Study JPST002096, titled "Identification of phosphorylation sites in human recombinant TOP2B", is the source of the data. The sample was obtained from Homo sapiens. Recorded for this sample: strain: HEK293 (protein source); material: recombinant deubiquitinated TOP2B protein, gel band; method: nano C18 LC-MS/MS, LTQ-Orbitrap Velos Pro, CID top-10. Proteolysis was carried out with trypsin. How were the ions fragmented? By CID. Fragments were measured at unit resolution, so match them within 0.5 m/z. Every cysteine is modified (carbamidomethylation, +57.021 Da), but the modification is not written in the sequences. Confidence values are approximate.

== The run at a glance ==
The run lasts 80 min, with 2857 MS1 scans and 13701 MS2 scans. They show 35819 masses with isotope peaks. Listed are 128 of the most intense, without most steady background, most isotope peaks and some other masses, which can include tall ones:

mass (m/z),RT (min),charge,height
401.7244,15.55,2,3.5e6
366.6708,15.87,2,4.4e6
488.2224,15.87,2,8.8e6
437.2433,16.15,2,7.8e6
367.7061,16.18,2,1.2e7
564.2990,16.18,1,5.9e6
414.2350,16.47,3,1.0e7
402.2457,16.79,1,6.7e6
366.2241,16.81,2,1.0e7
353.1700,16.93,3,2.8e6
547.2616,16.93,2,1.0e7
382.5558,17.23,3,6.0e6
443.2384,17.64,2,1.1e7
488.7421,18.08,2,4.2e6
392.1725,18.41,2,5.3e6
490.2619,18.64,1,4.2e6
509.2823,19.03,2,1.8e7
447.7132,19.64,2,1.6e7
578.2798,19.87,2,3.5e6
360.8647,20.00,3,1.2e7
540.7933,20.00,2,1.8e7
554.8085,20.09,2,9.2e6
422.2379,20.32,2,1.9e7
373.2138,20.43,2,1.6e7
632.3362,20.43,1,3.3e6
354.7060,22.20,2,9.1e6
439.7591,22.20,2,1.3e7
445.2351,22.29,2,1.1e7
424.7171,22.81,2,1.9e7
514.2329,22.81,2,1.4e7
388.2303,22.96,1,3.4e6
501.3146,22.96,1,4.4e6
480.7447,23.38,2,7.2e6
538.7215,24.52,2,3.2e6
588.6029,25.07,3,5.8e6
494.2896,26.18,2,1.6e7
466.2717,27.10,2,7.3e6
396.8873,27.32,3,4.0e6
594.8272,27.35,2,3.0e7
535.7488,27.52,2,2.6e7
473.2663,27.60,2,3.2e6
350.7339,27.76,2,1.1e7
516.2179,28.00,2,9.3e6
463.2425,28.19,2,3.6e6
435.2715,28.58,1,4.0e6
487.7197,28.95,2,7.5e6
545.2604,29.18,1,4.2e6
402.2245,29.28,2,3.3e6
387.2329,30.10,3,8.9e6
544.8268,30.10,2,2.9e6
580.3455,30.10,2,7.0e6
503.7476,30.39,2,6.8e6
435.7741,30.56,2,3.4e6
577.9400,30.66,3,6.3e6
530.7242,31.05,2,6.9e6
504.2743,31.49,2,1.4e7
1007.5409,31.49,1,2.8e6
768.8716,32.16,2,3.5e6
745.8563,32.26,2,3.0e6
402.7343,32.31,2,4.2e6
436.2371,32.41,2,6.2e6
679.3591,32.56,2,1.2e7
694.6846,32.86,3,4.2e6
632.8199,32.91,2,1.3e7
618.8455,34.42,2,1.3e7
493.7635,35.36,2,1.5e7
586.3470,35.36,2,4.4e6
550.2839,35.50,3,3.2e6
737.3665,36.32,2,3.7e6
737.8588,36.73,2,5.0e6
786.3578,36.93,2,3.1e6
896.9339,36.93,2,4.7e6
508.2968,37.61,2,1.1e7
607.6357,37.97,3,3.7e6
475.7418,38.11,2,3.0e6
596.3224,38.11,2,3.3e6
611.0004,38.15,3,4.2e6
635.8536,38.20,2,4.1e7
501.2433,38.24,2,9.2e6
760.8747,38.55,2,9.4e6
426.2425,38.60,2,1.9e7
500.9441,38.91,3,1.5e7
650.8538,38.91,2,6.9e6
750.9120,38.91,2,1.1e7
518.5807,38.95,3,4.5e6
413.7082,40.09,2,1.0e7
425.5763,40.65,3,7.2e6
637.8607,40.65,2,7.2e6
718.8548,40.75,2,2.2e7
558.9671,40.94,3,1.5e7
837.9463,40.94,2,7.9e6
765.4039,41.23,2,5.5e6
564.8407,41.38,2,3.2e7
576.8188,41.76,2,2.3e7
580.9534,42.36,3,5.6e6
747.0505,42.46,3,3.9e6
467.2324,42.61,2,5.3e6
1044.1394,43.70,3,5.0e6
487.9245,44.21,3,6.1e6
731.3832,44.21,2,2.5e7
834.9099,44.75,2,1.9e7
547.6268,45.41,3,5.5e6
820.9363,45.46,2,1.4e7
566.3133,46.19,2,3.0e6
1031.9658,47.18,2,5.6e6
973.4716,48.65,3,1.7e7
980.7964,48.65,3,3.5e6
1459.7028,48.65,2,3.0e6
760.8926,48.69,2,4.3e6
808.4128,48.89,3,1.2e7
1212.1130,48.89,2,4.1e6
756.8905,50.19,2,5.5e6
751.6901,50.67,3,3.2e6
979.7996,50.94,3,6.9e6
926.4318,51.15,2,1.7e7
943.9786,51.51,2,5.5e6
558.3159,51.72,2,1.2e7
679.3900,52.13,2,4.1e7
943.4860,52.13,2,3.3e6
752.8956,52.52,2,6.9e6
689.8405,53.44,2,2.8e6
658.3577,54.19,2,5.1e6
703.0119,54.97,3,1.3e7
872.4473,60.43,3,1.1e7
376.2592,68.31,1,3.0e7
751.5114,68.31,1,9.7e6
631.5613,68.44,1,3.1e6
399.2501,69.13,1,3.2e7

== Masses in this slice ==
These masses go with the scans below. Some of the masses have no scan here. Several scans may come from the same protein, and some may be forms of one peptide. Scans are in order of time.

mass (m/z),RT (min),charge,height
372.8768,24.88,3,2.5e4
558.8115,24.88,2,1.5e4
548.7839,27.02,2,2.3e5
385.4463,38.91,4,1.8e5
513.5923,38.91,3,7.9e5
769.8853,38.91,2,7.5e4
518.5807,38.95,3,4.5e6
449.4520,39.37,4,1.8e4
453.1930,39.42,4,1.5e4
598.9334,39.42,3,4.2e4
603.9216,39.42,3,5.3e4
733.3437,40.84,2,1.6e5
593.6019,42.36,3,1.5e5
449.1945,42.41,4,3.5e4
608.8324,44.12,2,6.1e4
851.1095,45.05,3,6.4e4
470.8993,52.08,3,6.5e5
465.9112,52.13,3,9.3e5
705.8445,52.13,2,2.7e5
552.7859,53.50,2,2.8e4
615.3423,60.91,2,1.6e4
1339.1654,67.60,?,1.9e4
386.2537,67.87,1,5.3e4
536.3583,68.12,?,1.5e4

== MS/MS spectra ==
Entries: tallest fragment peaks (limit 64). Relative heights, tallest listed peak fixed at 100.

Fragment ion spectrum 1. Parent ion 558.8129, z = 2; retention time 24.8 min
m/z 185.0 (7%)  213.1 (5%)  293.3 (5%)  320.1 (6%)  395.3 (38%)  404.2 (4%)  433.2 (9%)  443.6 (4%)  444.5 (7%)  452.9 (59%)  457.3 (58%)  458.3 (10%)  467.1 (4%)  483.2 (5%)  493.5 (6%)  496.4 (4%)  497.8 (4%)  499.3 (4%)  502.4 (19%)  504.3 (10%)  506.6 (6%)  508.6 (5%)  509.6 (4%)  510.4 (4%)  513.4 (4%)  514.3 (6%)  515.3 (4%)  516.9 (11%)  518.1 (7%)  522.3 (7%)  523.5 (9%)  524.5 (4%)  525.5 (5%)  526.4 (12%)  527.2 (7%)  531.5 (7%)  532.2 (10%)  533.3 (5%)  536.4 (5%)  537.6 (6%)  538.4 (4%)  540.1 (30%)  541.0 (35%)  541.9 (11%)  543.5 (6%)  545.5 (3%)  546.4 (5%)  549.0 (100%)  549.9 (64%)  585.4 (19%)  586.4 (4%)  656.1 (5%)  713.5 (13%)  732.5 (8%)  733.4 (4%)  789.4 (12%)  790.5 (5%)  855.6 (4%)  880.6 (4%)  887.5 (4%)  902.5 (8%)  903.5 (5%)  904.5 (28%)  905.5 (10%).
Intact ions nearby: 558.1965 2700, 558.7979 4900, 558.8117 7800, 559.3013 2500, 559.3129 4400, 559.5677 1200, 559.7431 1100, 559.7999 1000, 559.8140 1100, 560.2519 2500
Interpreted peaks: 457.3: y(4), 585.4: y(5) +K, 732.5: y(6) +F, 789.4: y(7) +G, 395.3: y(7)++, 904.5: y(8) +D, 452.9: y(8)++, 502.4: y(9)++ +V, 213.1: b(2) +LV, 532.2: b(5) +DGF, 887.5: y(8)-NH3, 514.3: b(5)-H2O, 504.3: a(5), 458.3: y(4) M+1, 533.3: b(5) M+1, 586.4: y(5) M+1, 733.4: y(6) M+1, 790.5: y(7) M+1, 905.5: y(8) M+1
Possible sequences:
1. LVDGFKPGQR, 99%
Protein: DNA topoisomerase 2-beta (TOP2B, Q02880)

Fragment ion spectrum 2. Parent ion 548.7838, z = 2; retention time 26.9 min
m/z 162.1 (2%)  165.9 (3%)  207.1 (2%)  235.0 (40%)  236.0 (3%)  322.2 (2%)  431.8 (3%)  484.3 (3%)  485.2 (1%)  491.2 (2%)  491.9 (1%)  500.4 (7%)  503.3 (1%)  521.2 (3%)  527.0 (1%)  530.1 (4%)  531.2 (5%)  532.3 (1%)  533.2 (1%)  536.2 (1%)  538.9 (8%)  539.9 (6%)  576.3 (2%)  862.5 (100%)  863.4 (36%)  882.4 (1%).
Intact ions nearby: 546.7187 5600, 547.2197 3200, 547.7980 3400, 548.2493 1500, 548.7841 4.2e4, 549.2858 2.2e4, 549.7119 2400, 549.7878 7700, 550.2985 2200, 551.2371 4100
Interpreted peaks: 521.2: y(4), 862.5: y(7) +PML, 431.8: y(7)++, 500.4: y(8)++ +H, 235.0: b(2) +PH, 576.3: b(5) +PML, 207.1: a(2), 863.4: y(7) M+1
Possible sequences:
1. PHPMLPNYK, 60%
Protein: DNA topoisomerase 2-beta (TOP2B, Q02880), if the peptide is right

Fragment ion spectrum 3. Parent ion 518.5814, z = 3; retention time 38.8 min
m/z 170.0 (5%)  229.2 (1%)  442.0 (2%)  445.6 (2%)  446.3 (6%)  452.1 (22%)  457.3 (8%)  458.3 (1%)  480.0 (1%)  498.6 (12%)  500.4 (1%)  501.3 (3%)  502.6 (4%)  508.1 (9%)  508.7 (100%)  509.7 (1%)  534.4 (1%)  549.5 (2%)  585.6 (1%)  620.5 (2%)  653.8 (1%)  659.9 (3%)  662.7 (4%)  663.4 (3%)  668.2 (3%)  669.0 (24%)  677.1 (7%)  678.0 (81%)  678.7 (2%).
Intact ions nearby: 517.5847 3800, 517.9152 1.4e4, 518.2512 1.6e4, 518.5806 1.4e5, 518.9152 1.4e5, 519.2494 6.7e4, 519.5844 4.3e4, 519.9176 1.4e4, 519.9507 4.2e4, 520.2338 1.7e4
Interpreted peaks: 457.3: y(4), 452.1: y(12)+++, 458.3: y(4) M+1
Possible sequences:
1. SIPSLVDGFKPGQR, carrying an iron(III) ion in place of three protons (+52.911 Da) at an undetermined site, 40%
Protein: DNA topoisomerase 2-beta (TOP2B, Q02880), if the peptide is right

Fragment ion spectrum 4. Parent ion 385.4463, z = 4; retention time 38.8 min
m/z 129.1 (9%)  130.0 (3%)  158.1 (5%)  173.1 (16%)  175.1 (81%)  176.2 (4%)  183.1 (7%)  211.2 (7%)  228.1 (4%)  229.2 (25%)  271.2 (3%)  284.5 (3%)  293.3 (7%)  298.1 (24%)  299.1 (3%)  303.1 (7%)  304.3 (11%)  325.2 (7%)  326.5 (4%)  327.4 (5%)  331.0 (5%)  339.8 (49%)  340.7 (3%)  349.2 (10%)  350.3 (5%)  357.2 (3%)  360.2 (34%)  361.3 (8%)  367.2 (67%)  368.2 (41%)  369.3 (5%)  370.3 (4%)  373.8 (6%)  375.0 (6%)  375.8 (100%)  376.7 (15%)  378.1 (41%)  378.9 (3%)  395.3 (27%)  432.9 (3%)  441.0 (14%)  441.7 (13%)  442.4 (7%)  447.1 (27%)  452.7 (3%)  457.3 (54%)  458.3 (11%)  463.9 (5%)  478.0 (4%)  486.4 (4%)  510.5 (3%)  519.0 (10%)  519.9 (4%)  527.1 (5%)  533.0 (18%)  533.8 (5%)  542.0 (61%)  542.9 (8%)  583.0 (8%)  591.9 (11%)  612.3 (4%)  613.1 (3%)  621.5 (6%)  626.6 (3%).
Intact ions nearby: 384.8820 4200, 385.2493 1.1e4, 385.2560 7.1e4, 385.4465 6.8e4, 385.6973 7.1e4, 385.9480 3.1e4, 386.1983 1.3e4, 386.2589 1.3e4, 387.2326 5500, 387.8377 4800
Interpreted peaks: 175.1: y(1) +R, 303.1: y(2) +Q, 360.2: y(3) +G, 457.3: y(4) +P, 229.2: y(4)++, 447.1: y(12)+++, 298.1: b(3) +SIP, 375.8: b(7)++, 542.0: b(10)++ +GFK, 533.0: b(10)-H2O++, 173.1: a(2), 395.3: y(7)++ or b(8)-H2O++, 361.3: y(3) M+1, 458.3: y(4) M+1
Possible sequences:
1. SIPSLVDGFKPGQR plus a calcium ion in place of two protons (+37.947 Da), site not determined, 90%
Protein: DNA topoisomerase 2-beta (TOP2B, Q02880)

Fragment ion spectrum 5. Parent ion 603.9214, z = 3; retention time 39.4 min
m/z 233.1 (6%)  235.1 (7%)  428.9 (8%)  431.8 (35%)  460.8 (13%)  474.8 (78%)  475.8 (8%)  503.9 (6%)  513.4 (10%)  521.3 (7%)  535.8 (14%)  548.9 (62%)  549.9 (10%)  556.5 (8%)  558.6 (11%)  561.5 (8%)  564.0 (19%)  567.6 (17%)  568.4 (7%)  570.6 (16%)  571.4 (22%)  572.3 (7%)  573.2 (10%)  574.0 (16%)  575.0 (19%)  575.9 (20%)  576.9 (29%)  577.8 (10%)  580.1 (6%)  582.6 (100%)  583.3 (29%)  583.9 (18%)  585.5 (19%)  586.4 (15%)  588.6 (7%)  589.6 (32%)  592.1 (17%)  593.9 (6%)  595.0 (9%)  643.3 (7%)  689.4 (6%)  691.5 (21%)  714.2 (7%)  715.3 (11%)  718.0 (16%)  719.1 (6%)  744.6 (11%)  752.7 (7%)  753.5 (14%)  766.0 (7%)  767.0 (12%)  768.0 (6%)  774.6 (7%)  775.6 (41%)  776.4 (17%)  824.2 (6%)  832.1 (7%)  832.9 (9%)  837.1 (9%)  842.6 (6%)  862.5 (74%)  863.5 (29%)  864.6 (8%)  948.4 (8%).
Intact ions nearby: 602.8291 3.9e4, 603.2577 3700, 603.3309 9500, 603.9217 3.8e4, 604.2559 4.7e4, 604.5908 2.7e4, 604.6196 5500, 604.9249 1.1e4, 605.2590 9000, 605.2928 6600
Interpreted peaks: 521.3: y(4), 862.5: y(7) +PML, 431.8: y(7)++, 548.9: y(9)++ +PH, 689.4: y(11)++ +LD[Cation:Fe], 718.0: y(12)++ +G, 775.6: y(13)++ +D, 714.2: b(6), 948.4: b(8) +PH, 474.8: b(8)++, 233.1: a(2), 863.5: y(7) M+1
Possible sequences:
1. M[Oxidation]LDGLDPHPMLPNYK, carrying an iron(III) ion in place of three protons (+52.911 Da) at an undetermined site, 90%
Protein: DNA topoisomerase 2-beta (TOP2B, Q02880)

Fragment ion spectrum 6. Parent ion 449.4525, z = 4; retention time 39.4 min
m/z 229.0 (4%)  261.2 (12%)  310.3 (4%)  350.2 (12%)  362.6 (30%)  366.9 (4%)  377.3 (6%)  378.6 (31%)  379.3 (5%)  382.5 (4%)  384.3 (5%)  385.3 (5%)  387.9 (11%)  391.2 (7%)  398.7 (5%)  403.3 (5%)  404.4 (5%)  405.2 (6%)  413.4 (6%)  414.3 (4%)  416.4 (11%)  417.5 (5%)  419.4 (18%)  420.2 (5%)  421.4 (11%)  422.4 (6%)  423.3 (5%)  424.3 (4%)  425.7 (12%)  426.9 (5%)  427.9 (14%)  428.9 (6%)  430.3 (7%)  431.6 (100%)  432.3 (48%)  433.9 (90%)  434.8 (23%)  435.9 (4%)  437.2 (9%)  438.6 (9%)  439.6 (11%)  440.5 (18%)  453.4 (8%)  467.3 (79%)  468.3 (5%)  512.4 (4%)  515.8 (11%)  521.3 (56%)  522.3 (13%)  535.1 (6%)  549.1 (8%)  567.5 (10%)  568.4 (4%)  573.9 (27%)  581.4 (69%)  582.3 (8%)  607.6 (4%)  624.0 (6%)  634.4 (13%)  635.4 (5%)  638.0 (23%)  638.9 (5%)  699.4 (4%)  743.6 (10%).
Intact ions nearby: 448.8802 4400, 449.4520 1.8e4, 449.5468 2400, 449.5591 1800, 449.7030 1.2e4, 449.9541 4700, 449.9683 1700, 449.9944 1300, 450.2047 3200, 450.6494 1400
Relative to scan 5, the neutral mass is about 14.96 Da lighter. Recurring here: scan 5's y(4) and y(7)++. Shifted by that mass, divided by the ion's charge: scan 5's b(6) to 699.4, b(8)++ to 467.3.
Interpreted peaks: 310.3: y(2) +YK, 521.3: y(4) +PN, 634.4: y(5) +L, 431.6: y(7)++ +PM, 261.2: b(2) +M[Oxidation]L, 699.4: b(6), 467.3: b(8)++ +PH, 515.8: b(9)++ +P, 581.4: b(10)++ +M, 638.0: b(11)++ +L, 743.6: b(13)++ +PN, 522.3: y(4) M+1, 635.4: y(5) M+1
Possible sequences:
1. M[Oxidation]LDGLDPHPMLPNYK, carrying a calcium ion in place of two protons (+37.947 Da) at an undetermined site, 85%
Protein: DNA topoisomerase 2-beta (TOP2B, Q02880)

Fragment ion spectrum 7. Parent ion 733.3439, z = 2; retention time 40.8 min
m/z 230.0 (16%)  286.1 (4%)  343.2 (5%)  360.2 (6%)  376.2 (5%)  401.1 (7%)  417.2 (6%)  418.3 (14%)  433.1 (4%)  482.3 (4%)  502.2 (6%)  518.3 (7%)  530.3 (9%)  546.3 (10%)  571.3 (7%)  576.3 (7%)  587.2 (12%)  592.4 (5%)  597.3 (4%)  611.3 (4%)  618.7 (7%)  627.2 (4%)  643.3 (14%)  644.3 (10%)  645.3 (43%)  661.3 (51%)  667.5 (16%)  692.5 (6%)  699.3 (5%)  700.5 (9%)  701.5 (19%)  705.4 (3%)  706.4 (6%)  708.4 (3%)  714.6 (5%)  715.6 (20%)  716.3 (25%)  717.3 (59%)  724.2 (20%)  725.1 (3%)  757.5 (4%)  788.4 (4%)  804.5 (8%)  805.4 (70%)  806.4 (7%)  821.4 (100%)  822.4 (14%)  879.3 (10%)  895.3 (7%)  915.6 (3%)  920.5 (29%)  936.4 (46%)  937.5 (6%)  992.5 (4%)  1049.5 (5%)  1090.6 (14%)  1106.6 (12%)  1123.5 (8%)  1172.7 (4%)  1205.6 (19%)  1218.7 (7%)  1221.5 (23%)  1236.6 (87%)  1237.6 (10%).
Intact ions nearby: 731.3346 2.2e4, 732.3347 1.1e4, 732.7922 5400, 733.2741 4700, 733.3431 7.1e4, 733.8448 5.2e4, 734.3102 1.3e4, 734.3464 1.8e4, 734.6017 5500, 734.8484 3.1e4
Interpreted peaks: 230.0: y(2) +PN, 343.2: y(3) +L, 587.2: y(5) +PM[Oxidation], 821.4: y(7) +PH, 936.4: y(8) +D, 1049.5: y(9) +L, 1106.6: y(10) +G, 1221.5: y(11) +D, 611.3: y(11)++, 360.2: b(3) +MLD, 417.2: b(4) +G, 530.3: b(5) +L, 645.3: b(6) +D, 879.3: b(8) +PH, 1123.5: b(10) +PM[Oxidation], 1236.6: b(11) +L, 627.2: b(6)-H2O, 502.2: a(5), 822.4: y(7) M+1, 937.5: y(8) M+1, 1237.6: b(11) M+1
Possible sequences:
1. MLDGLDPHPM[Oxidation]LPN, 90%
2. M[Oxidation]LDGLDPHPMLPN, 10%
The fragments leave the site open.
Protein: DNA topoisomerase 2-beta (TOP2B, Q02880)

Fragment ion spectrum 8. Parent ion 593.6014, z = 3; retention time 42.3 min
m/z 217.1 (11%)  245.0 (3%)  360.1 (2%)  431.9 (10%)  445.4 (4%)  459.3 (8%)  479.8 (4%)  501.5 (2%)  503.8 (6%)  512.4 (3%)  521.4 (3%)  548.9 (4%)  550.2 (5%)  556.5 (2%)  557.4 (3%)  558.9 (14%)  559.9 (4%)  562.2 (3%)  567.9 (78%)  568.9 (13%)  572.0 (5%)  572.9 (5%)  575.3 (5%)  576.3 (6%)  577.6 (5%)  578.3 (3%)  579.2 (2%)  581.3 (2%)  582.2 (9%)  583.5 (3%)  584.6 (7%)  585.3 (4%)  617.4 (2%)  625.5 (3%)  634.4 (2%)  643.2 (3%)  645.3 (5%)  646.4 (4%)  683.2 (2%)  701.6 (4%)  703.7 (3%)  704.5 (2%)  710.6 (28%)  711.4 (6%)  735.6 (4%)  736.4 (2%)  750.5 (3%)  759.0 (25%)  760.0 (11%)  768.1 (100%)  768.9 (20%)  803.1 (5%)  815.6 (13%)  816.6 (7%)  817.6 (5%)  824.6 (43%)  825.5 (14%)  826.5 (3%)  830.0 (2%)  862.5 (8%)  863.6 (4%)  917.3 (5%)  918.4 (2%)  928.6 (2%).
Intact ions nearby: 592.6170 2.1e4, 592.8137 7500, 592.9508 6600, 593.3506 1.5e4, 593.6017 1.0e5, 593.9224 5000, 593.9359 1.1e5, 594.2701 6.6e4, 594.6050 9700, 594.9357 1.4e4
Relative to scan 6, this peptide measures about 16.00 Da lighter. The peaks in common include scan 6's y(4), y(5) and y(7)++. Shifted by that mass, divided by the ion's charge: that scan's b(2) to 245.0, b(6) to 683.2, b(8)++ to 459.3.
Interpreted peaks: 521.4: y(4), 634.4: y(5) +L, 862.5: y(7) +PM, 431.9: y(7)++, 548.9: y(9)++ +PH, 625.5: y(10)++ +D[Cation:Ca], 710.6: y(12)++ +GL, 768.1: y(13)++ +D, 824.6: y(14)++ +L, 245.0: b(2) +ML, 360.1: b(3) +D, 683.2: b(6) +GLD[Cation:Ca], 917.3: b(8) +PH, 459.3: b(8)++, 759.0: y(13)-H2O++, 815.6: y(14)-H2O++, 217.1: a(2), 863.6: y(7) M+1, 918.4: b(8) M+1
Possible sequences:
1. MLDGLDPHPMLPNYK with a calcium ion in place of two protons (+37.947 Da) (unlocalised), 90%
Protein: DNA topoisomerase 2-beta (TOP2B, Q02880)

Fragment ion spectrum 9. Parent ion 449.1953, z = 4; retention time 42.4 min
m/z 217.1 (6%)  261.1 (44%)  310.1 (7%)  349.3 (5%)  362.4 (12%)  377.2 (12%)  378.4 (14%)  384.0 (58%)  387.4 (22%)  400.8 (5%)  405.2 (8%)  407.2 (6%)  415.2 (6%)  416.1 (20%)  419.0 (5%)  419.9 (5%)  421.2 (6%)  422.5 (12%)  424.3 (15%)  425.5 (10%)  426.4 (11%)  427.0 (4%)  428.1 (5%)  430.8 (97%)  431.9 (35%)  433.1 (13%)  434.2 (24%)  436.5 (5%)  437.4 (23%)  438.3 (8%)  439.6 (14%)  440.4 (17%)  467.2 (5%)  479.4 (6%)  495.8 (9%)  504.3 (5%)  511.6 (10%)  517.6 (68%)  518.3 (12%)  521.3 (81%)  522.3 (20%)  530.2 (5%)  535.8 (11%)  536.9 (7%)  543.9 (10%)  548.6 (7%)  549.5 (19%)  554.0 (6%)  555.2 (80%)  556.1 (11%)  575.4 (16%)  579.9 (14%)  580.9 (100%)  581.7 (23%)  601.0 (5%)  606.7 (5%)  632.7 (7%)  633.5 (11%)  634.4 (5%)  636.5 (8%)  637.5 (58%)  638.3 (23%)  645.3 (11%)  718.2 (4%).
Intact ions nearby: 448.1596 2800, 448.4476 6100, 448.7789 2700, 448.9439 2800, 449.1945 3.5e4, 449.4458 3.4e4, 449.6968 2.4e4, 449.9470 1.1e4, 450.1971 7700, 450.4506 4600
Interpreted peaks: no assignments
Possible sequences: unknown

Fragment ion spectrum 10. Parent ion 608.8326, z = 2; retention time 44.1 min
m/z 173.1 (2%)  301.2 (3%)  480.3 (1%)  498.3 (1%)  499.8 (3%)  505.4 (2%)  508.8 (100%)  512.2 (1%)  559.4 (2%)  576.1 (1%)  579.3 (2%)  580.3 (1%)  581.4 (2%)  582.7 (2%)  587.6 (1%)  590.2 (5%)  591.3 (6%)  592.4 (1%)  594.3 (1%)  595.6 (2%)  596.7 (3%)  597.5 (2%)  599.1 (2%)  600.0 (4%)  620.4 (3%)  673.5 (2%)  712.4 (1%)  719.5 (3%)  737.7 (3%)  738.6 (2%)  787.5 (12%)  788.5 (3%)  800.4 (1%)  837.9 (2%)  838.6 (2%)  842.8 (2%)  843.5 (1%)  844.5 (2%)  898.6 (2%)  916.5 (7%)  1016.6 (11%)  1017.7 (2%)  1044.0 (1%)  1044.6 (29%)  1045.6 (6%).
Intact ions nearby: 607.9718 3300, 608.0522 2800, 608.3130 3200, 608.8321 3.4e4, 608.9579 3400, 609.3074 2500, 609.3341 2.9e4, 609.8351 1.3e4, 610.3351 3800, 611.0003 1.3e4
Interpreted peaks: 173.1: y(2) +PG, 301.2: y(3) +K, 620.4: y(6) +DGF, 719.5: y(7) +V, 1016.6: y(10) +PSL, 508.8: y(10)++, 712.4: b(7), 916.5: b(9) +GF, 1044.6: b(10) +K, 499.8: y(10)-H2O++, 600.0: precursor-H2O++, 1017.7: y(10) M+1, 1045.6: b(10) M+1
Possible sequences:
1. SIPSLVDGFKPG, 99%
Protein: DNA topoisomerase 2-beta (TOP2B, Q02880)

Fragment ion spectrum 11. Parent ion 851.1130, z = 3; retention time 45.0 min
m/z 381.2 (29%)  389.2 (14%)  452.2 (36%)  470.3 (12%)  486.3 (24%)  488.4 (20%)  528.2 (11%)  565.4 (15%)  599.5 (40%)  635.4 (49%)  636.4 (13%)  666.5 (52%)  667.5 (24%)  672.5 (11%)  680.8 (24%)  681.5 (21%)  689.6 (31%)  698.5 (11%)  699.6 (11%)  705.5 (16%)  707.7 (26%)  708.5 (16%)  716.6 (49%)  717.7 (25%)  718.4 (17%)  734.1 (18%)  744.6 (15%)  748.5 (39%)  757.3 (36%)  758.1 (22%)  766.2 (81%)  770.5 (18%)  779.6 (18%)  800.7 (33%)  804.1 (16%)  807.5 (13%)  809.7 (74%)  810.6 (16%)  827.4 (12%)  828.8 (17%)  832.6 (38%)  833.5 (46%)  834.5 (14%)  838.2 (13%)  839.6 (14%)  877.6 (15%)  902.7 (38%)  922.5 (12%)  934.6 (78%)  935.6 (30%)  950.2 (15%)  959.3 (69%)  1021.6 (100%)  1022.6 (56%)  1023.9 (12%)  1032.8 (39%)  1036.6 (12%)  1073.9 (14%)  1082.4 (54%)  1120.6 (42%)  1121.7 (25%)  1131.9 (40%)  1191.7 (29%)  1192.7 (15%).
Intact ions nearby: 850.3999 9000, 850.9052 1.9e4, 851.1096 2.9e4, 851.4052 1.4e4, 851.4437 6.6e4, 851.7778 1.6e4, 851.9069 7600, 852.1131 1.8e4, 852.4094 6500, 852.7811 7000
Interpreted peaks: 389.2: y(3) +VDR, 488.4: y(4) +V, 635.4: y(5) +F, 748.5: y(6) +I, 877.6: y(7) +E, 934.6: y(8) +G, 1021.6: y(9) +S, 1120.6: y(10) +V, 1191.7: y(11) +A, 528.2: b(5), 770.5: b(7) +EL, 827.4: b(8) +G, 599.5: b(11)++ +QNQ, 680.8: b(12)++ +Y, 716.6: b(13)++ +A, 766.2: b(14)++ +V, 809.7: b(15)++ +S, 838.2: b(16)++ +G, 902.7: b(17)++ +E, 959.3: b(18)++ +I, 1032.8: b(19)++ +F, 1082.4: b(20)++ +V, 1131.9: b(21)++ +V, 470.3: y(4)-H2O, 950.2: b(18)-H2O++, 636.4: y(5) M+1, 935.6: y(8) M+1, 1022.6: y(9) M+1, 1121.7: y(10) M+1, 1192.7: y(11) M+1
Possible sequences:
1. KGTIQELGQNQYAVSGEIFVVDR, 99%
Protein: DNA topoisomerase 2-beta (TOP2B, Q02880)

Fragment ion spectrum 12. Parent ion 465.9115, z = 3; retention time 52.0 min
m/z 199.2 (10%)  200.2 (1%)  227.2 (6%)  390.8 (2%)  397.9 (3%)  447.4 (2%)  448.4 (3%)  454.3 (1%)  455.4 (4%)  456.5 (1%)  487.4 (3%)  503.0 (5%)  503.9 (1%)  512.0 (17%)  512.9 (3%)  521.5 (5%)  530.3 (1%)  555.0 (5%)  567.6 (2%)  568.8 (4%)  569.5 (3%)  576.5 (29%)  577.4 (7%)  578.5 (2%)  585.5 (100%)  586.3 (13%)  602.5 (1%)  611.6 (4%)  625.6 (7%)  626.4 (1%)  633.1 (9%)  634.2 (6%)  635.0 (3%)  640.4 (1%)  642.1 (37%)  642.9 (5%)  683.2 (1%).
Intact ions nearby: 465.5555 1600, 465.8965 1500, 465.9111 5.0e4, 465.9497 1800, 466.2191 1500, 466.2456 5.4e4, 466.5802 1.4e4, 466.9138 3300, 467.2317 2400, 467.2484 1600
Interpreted peaks: 487.4: y(4), 512.0: y(9)++, 585.5: y(10)++ +F, 642.1: y(11)++ +L, 227.2: b(2) +LL, 568.8: b(10)++, 576.5: y(10)-H2O++, 633.1: y(11)-H2O++, 199.2: a(2)
Possible sequences:
1. LLFPAVDDNLLK with a calcium ion in place of two protons (+37.947 Da) (unlocalised), 40%
Protein: DNA topoisomerase 2-beta (TOP2B, Q02880), if the peptide is right

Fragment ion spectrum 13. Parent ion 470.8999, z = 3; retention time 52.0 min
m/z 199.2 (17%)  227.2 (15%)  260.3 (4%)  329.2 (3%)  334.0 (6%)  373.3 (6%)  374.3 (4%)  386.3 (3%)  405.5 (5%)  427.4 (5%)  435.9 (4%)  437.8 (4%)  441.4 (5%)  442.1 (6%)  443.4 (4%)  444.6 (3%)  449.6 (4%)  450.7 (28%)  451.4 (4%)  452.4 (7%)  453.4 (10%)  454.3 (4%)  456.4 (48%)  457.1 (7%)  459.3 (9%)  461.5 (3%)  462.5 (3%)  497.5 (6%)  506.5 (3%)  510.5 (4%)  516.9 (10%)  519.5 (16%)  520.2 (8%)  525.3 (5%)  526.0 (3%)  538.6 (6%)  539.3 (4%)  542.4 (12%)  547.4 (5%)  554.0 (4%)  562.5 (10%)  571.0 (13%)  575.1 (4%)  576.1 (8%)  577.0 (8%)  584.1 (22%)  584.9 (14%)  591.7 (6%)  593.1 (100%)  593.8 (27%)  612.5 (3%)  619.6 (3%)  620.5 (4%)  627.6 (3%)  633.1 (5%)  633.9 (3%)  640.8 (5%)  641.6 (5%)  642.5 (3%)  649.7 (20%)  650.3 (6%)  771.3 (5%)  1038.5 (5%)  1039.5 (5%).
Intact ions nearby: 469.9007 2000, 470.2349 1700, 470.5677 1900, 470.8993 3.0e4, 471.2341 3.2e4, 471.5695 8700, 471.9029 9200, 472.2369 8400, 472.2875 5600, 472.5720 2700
Interpreted peaks: 260.3: y(2) +LK, 373.3: y(3) +L, 593.1: y(10)++, 649.7: y(11)++ +L, 227.2: b(2) +LL, 542.4: b(5) +FPA, 1038.5: b(9), 576.1: b(10)++ +L, 453.4: b(4)-H2O, 199.2: a(2), 519.5: y(9)++ or b(9)++, 454.3: b(4)-H2O M+1
Possible sequences:
1. LLFPAVDDNLLK with an iron(III) ion in place of three protons (+52.911 Da) (unlocalised), 90%
Protein: DNA topoisomerase 2-beta (TOP2B, Q02880)

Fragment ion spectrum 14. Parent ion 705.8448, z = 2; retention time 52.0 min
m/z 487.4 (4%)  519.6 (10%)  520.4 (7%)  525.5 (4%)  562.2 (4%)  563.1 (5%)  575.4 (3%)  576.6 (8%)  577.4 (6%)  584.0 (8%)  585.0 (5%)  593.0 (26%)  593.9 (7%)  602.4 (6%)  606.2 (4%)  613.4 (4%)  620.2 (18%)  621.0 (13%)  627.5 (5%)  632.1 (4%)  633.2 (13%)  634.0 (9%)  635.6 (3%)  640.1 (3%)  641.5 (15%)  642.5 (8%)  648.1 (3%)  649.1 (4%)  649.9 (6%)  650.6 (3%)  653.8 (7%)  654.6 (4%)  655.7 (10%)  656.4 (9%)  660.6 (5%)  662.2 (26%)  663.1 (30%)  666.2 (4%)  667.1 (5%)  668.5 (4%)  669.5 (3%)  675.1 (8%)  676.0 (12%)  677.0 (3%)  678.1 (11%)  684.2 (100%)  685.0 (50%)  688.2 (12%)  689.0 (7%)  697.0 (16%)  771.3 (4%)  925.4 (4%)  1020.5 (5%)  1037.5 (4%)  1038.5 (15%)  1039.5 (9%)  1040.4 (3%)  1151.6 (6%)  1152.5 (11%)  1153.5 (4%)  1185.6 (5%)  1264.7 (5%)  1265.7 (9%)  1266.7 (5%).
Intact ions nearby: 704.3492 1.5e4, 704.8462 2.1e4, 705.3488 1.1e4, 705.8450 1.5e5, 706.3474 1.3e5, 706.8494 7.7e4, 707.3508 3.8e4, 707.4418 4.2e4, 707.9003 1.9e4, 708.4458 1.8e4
Interpreted peaks: 487.4: y(4), 602.4: y(5) +D, 1037.5: y(9), 519.6: y(9)++, 593.0: y(10)++ +F, 641.5: b(6), 1038.5: b(9) +D[Cation:Fe]DN, 1151.6: b(10) +L, 1264.7: b(11) +L, 613.4: a(6), 697.0: precursor-H2O++, 642.5: b(6) M+1, 1039.5: b(9) M+1
Possible sequences:
1. LLFPAVDDNLLK and an iron(III) ion in place of three protons (+52.911 Da), position not fixed by the fragments, 90%
Protein: DNA topoisomerase 2-beta (TOP2B, Q02880)

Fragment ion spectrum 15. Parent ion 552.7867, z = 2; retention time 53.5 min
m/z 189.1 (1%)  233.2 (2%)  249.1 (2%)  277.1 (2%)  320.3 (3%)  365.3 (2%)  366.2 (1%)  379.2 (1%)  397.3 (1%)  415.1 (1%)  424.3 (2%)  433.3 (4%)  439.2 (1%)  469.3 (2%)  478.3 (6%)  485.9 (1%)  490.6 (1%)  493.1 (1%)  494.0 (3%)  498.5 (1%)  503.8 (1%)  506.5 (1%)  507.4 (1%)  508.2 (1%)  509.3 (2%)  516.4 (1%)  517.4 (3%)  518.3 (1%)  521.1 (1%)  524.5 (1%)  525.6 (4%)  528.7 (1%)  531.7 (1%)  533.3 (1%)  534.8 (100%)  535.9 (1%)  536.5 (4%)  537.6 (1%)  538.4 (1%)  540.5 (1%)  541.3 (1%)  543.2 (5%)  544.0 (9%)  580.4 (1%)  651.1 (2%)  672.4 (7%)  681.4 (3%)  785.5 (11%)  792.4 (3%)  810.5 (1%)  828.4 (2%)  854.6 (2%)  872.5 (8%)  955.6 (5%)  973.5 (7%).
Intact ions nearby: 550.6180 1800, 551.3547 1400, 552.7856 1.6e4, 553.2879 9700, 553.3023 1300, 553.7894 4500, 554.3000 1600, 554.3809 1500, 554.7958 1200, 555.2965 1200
Interpreted peaks: 233.2: y(2) +TL, 320.3: y(3) +S, 433.3: y(4) +L, 681.4: y(6) +TM[Oxidation], 828.4: y(7) +F, 277.1: b(2) +YI, 424.3: b(3) +F, 672.4: b(5) +TM[Oxidation], 785.5: b(6) +L, 872.5: b(7) +S, 973.5: b(8) +T, 955.6: b(8)-H2O, 544.0: precursor-H2O++
Possible sequences:
1. YIFTM[Oxidation]LSTL, 99%
Protein: DNA topoisomerase 2-beta (TOP2B, Q02880)

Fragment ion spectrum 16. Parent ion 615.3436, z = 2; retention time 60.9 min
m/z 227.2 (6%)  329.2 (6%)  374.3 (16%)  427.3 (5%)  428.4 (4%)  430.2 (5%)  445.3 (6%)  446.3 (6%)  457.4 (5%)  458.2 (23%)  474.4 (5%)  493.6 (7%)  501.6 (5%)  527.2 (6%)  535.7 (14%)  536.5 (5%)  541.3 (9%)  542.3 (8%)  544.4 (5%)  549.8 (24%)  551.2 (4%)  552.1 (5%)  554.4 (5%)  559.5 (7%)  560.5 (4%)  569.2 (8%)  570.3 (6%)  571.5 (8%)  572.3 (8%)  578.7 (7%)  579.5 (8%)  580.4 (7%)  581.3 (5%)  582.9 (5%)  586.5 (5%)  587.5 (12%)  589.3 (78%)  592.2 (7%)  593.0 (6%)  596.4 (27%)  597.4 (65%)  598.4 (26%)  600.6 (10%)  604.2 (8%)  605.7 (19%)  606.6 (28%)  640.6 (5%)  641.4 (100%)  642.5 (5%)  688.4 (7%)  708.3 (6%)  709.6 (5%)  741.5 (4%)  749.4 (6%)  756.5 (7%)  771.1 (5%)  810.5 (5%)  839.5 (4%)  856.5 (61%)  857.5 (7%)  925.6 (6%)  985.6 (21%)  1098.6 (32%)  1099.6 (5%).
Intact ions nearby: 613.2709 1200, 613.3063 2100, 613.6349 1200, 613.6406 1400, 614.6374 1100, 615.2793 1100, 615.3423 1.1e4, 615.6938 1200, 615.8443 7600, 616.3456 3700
Interpreted peaks: 474.4: y(4), 589.3: y(5) +D, 688.4: y(6) +V, 856.5: y(8) +PA, 374.3: b(3) +LLF, 641.4: b(6) +PAV, 756.5: b(7) +D, 985.6: b(9) +DN, 1098.6: b(10) +L, 572.3: y(5)-NH3, 839.5: y(8)-NH3, 606.6: precursor-H2O++, 642.5: b(6) M+1, 857.5: y(8) M+1
Possible sequences:
1. LLFPAVDDNLL, 99%
Protein: DNA topoisomerase 2-beta (TOP2B, Q02880)

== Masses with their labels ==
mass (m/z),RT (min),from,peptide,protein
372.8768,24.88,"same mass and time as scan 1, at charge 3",LVDGFKPGQR,TOP2B
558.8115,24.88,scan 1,LVDGFKPGQR,TOP2B
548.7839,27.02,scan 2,PHPMLPNYK (uncertain),"TOP2B, if the peptide is right"
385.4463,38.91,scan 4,SIPSLVDGFKPGQR + a calcium ion in place of two protons (+37.947 Da) (site open),TOP2B
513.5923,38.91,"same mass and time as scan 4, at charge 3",SIPSLVDGFKPGQR + a calcium ion in place of two protons (+37.947 Da) (site open),TOP2B
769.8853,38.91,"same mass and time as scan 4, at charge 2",SIPSLVDGFKPGQR with a calcium ion in place of two protons (+37.947 Da); the site is not settled,TOP2B
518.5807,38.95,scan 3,SIPSLVDGFKPGQR + an iron(III) ion in place of three protons (+52.911 Da) (site open) (only a guess),"TOP2B, if the peptide is right"
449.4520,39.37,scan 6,"M[Oxidation]LDGLDPHPMLPNYK and a calcium ion in place of two protons (+37.947 Da), position not fixed by the fragments",TOP2B
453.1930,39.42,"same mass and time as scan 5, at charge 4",M[Oxidation]LDGLDPHPMLPNYK with an iron(III) ion in place of three protons (+52.911 Da); the site is not settled,TOP2B
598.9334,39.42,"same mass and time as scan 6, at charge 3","M[Oxidation]LDGLDPHPMLPNYK, carrying a calcium ion in place of two protons (+37.947 Da) at an undetermined site",TOP2B
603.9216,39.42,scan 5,"M[Oxidation]LDGLDPHPMLPNYK, carrying an iron(III) ion in place of three protons (+52.911 Da) at an undetermined site",TOP2B
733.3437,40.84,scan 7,MLDGLDPHPM[Oxidation]LPN (site uncertain),TOP2B
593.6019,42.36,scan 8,MLDGLDPHPMLPNYK + a calcium ion in place of two protons (+37.947 Da) (site open),TOP2B
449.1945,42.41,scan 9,unknown,-
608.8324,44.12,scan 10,SIPSLVDGFKPG,TOP2B
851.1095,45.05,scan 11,KGTIQELGQNQYAVSGEIFVVDR,TOP2B
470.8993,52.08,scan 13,"LLFPAVDDNLLK, carrying an iron(III) ion in place of three protons (+52.911 Da) at an undetermined site",TOP2B
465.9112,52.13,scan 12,LLFPAVDDNLLK with a calcium ion in place of two protons (+37.947 Da); the site is not settled (only a guess),"TOP2B, if the peptide is right"
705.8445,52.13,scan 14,"LLFPAVDDNLLK and an iron(III) ion in place of three protons (+52.911 Da), position not fixed by the fragments",TOP2B
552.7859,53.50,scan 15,YIFTM[Oxidation]LSTL,TOP2B
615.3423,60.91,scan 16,LLFPAVDDNLL,TOP2B
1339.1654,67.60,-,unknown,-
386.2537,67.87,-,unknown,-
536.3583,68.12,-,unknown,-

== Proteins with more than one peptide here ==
- Scans 1, 4, 5, 6, 7, 8, 10, 11, 13, 14, 15 and 16: 9 peptides of DNA topoisomerase 2-beta (TOP2B, Q02880). These scans cover residues 735-748, 826-834, 837-848, 900-914 and 917-939 of its 1626 residues. Scans 2, 3 and 12 may belong here too.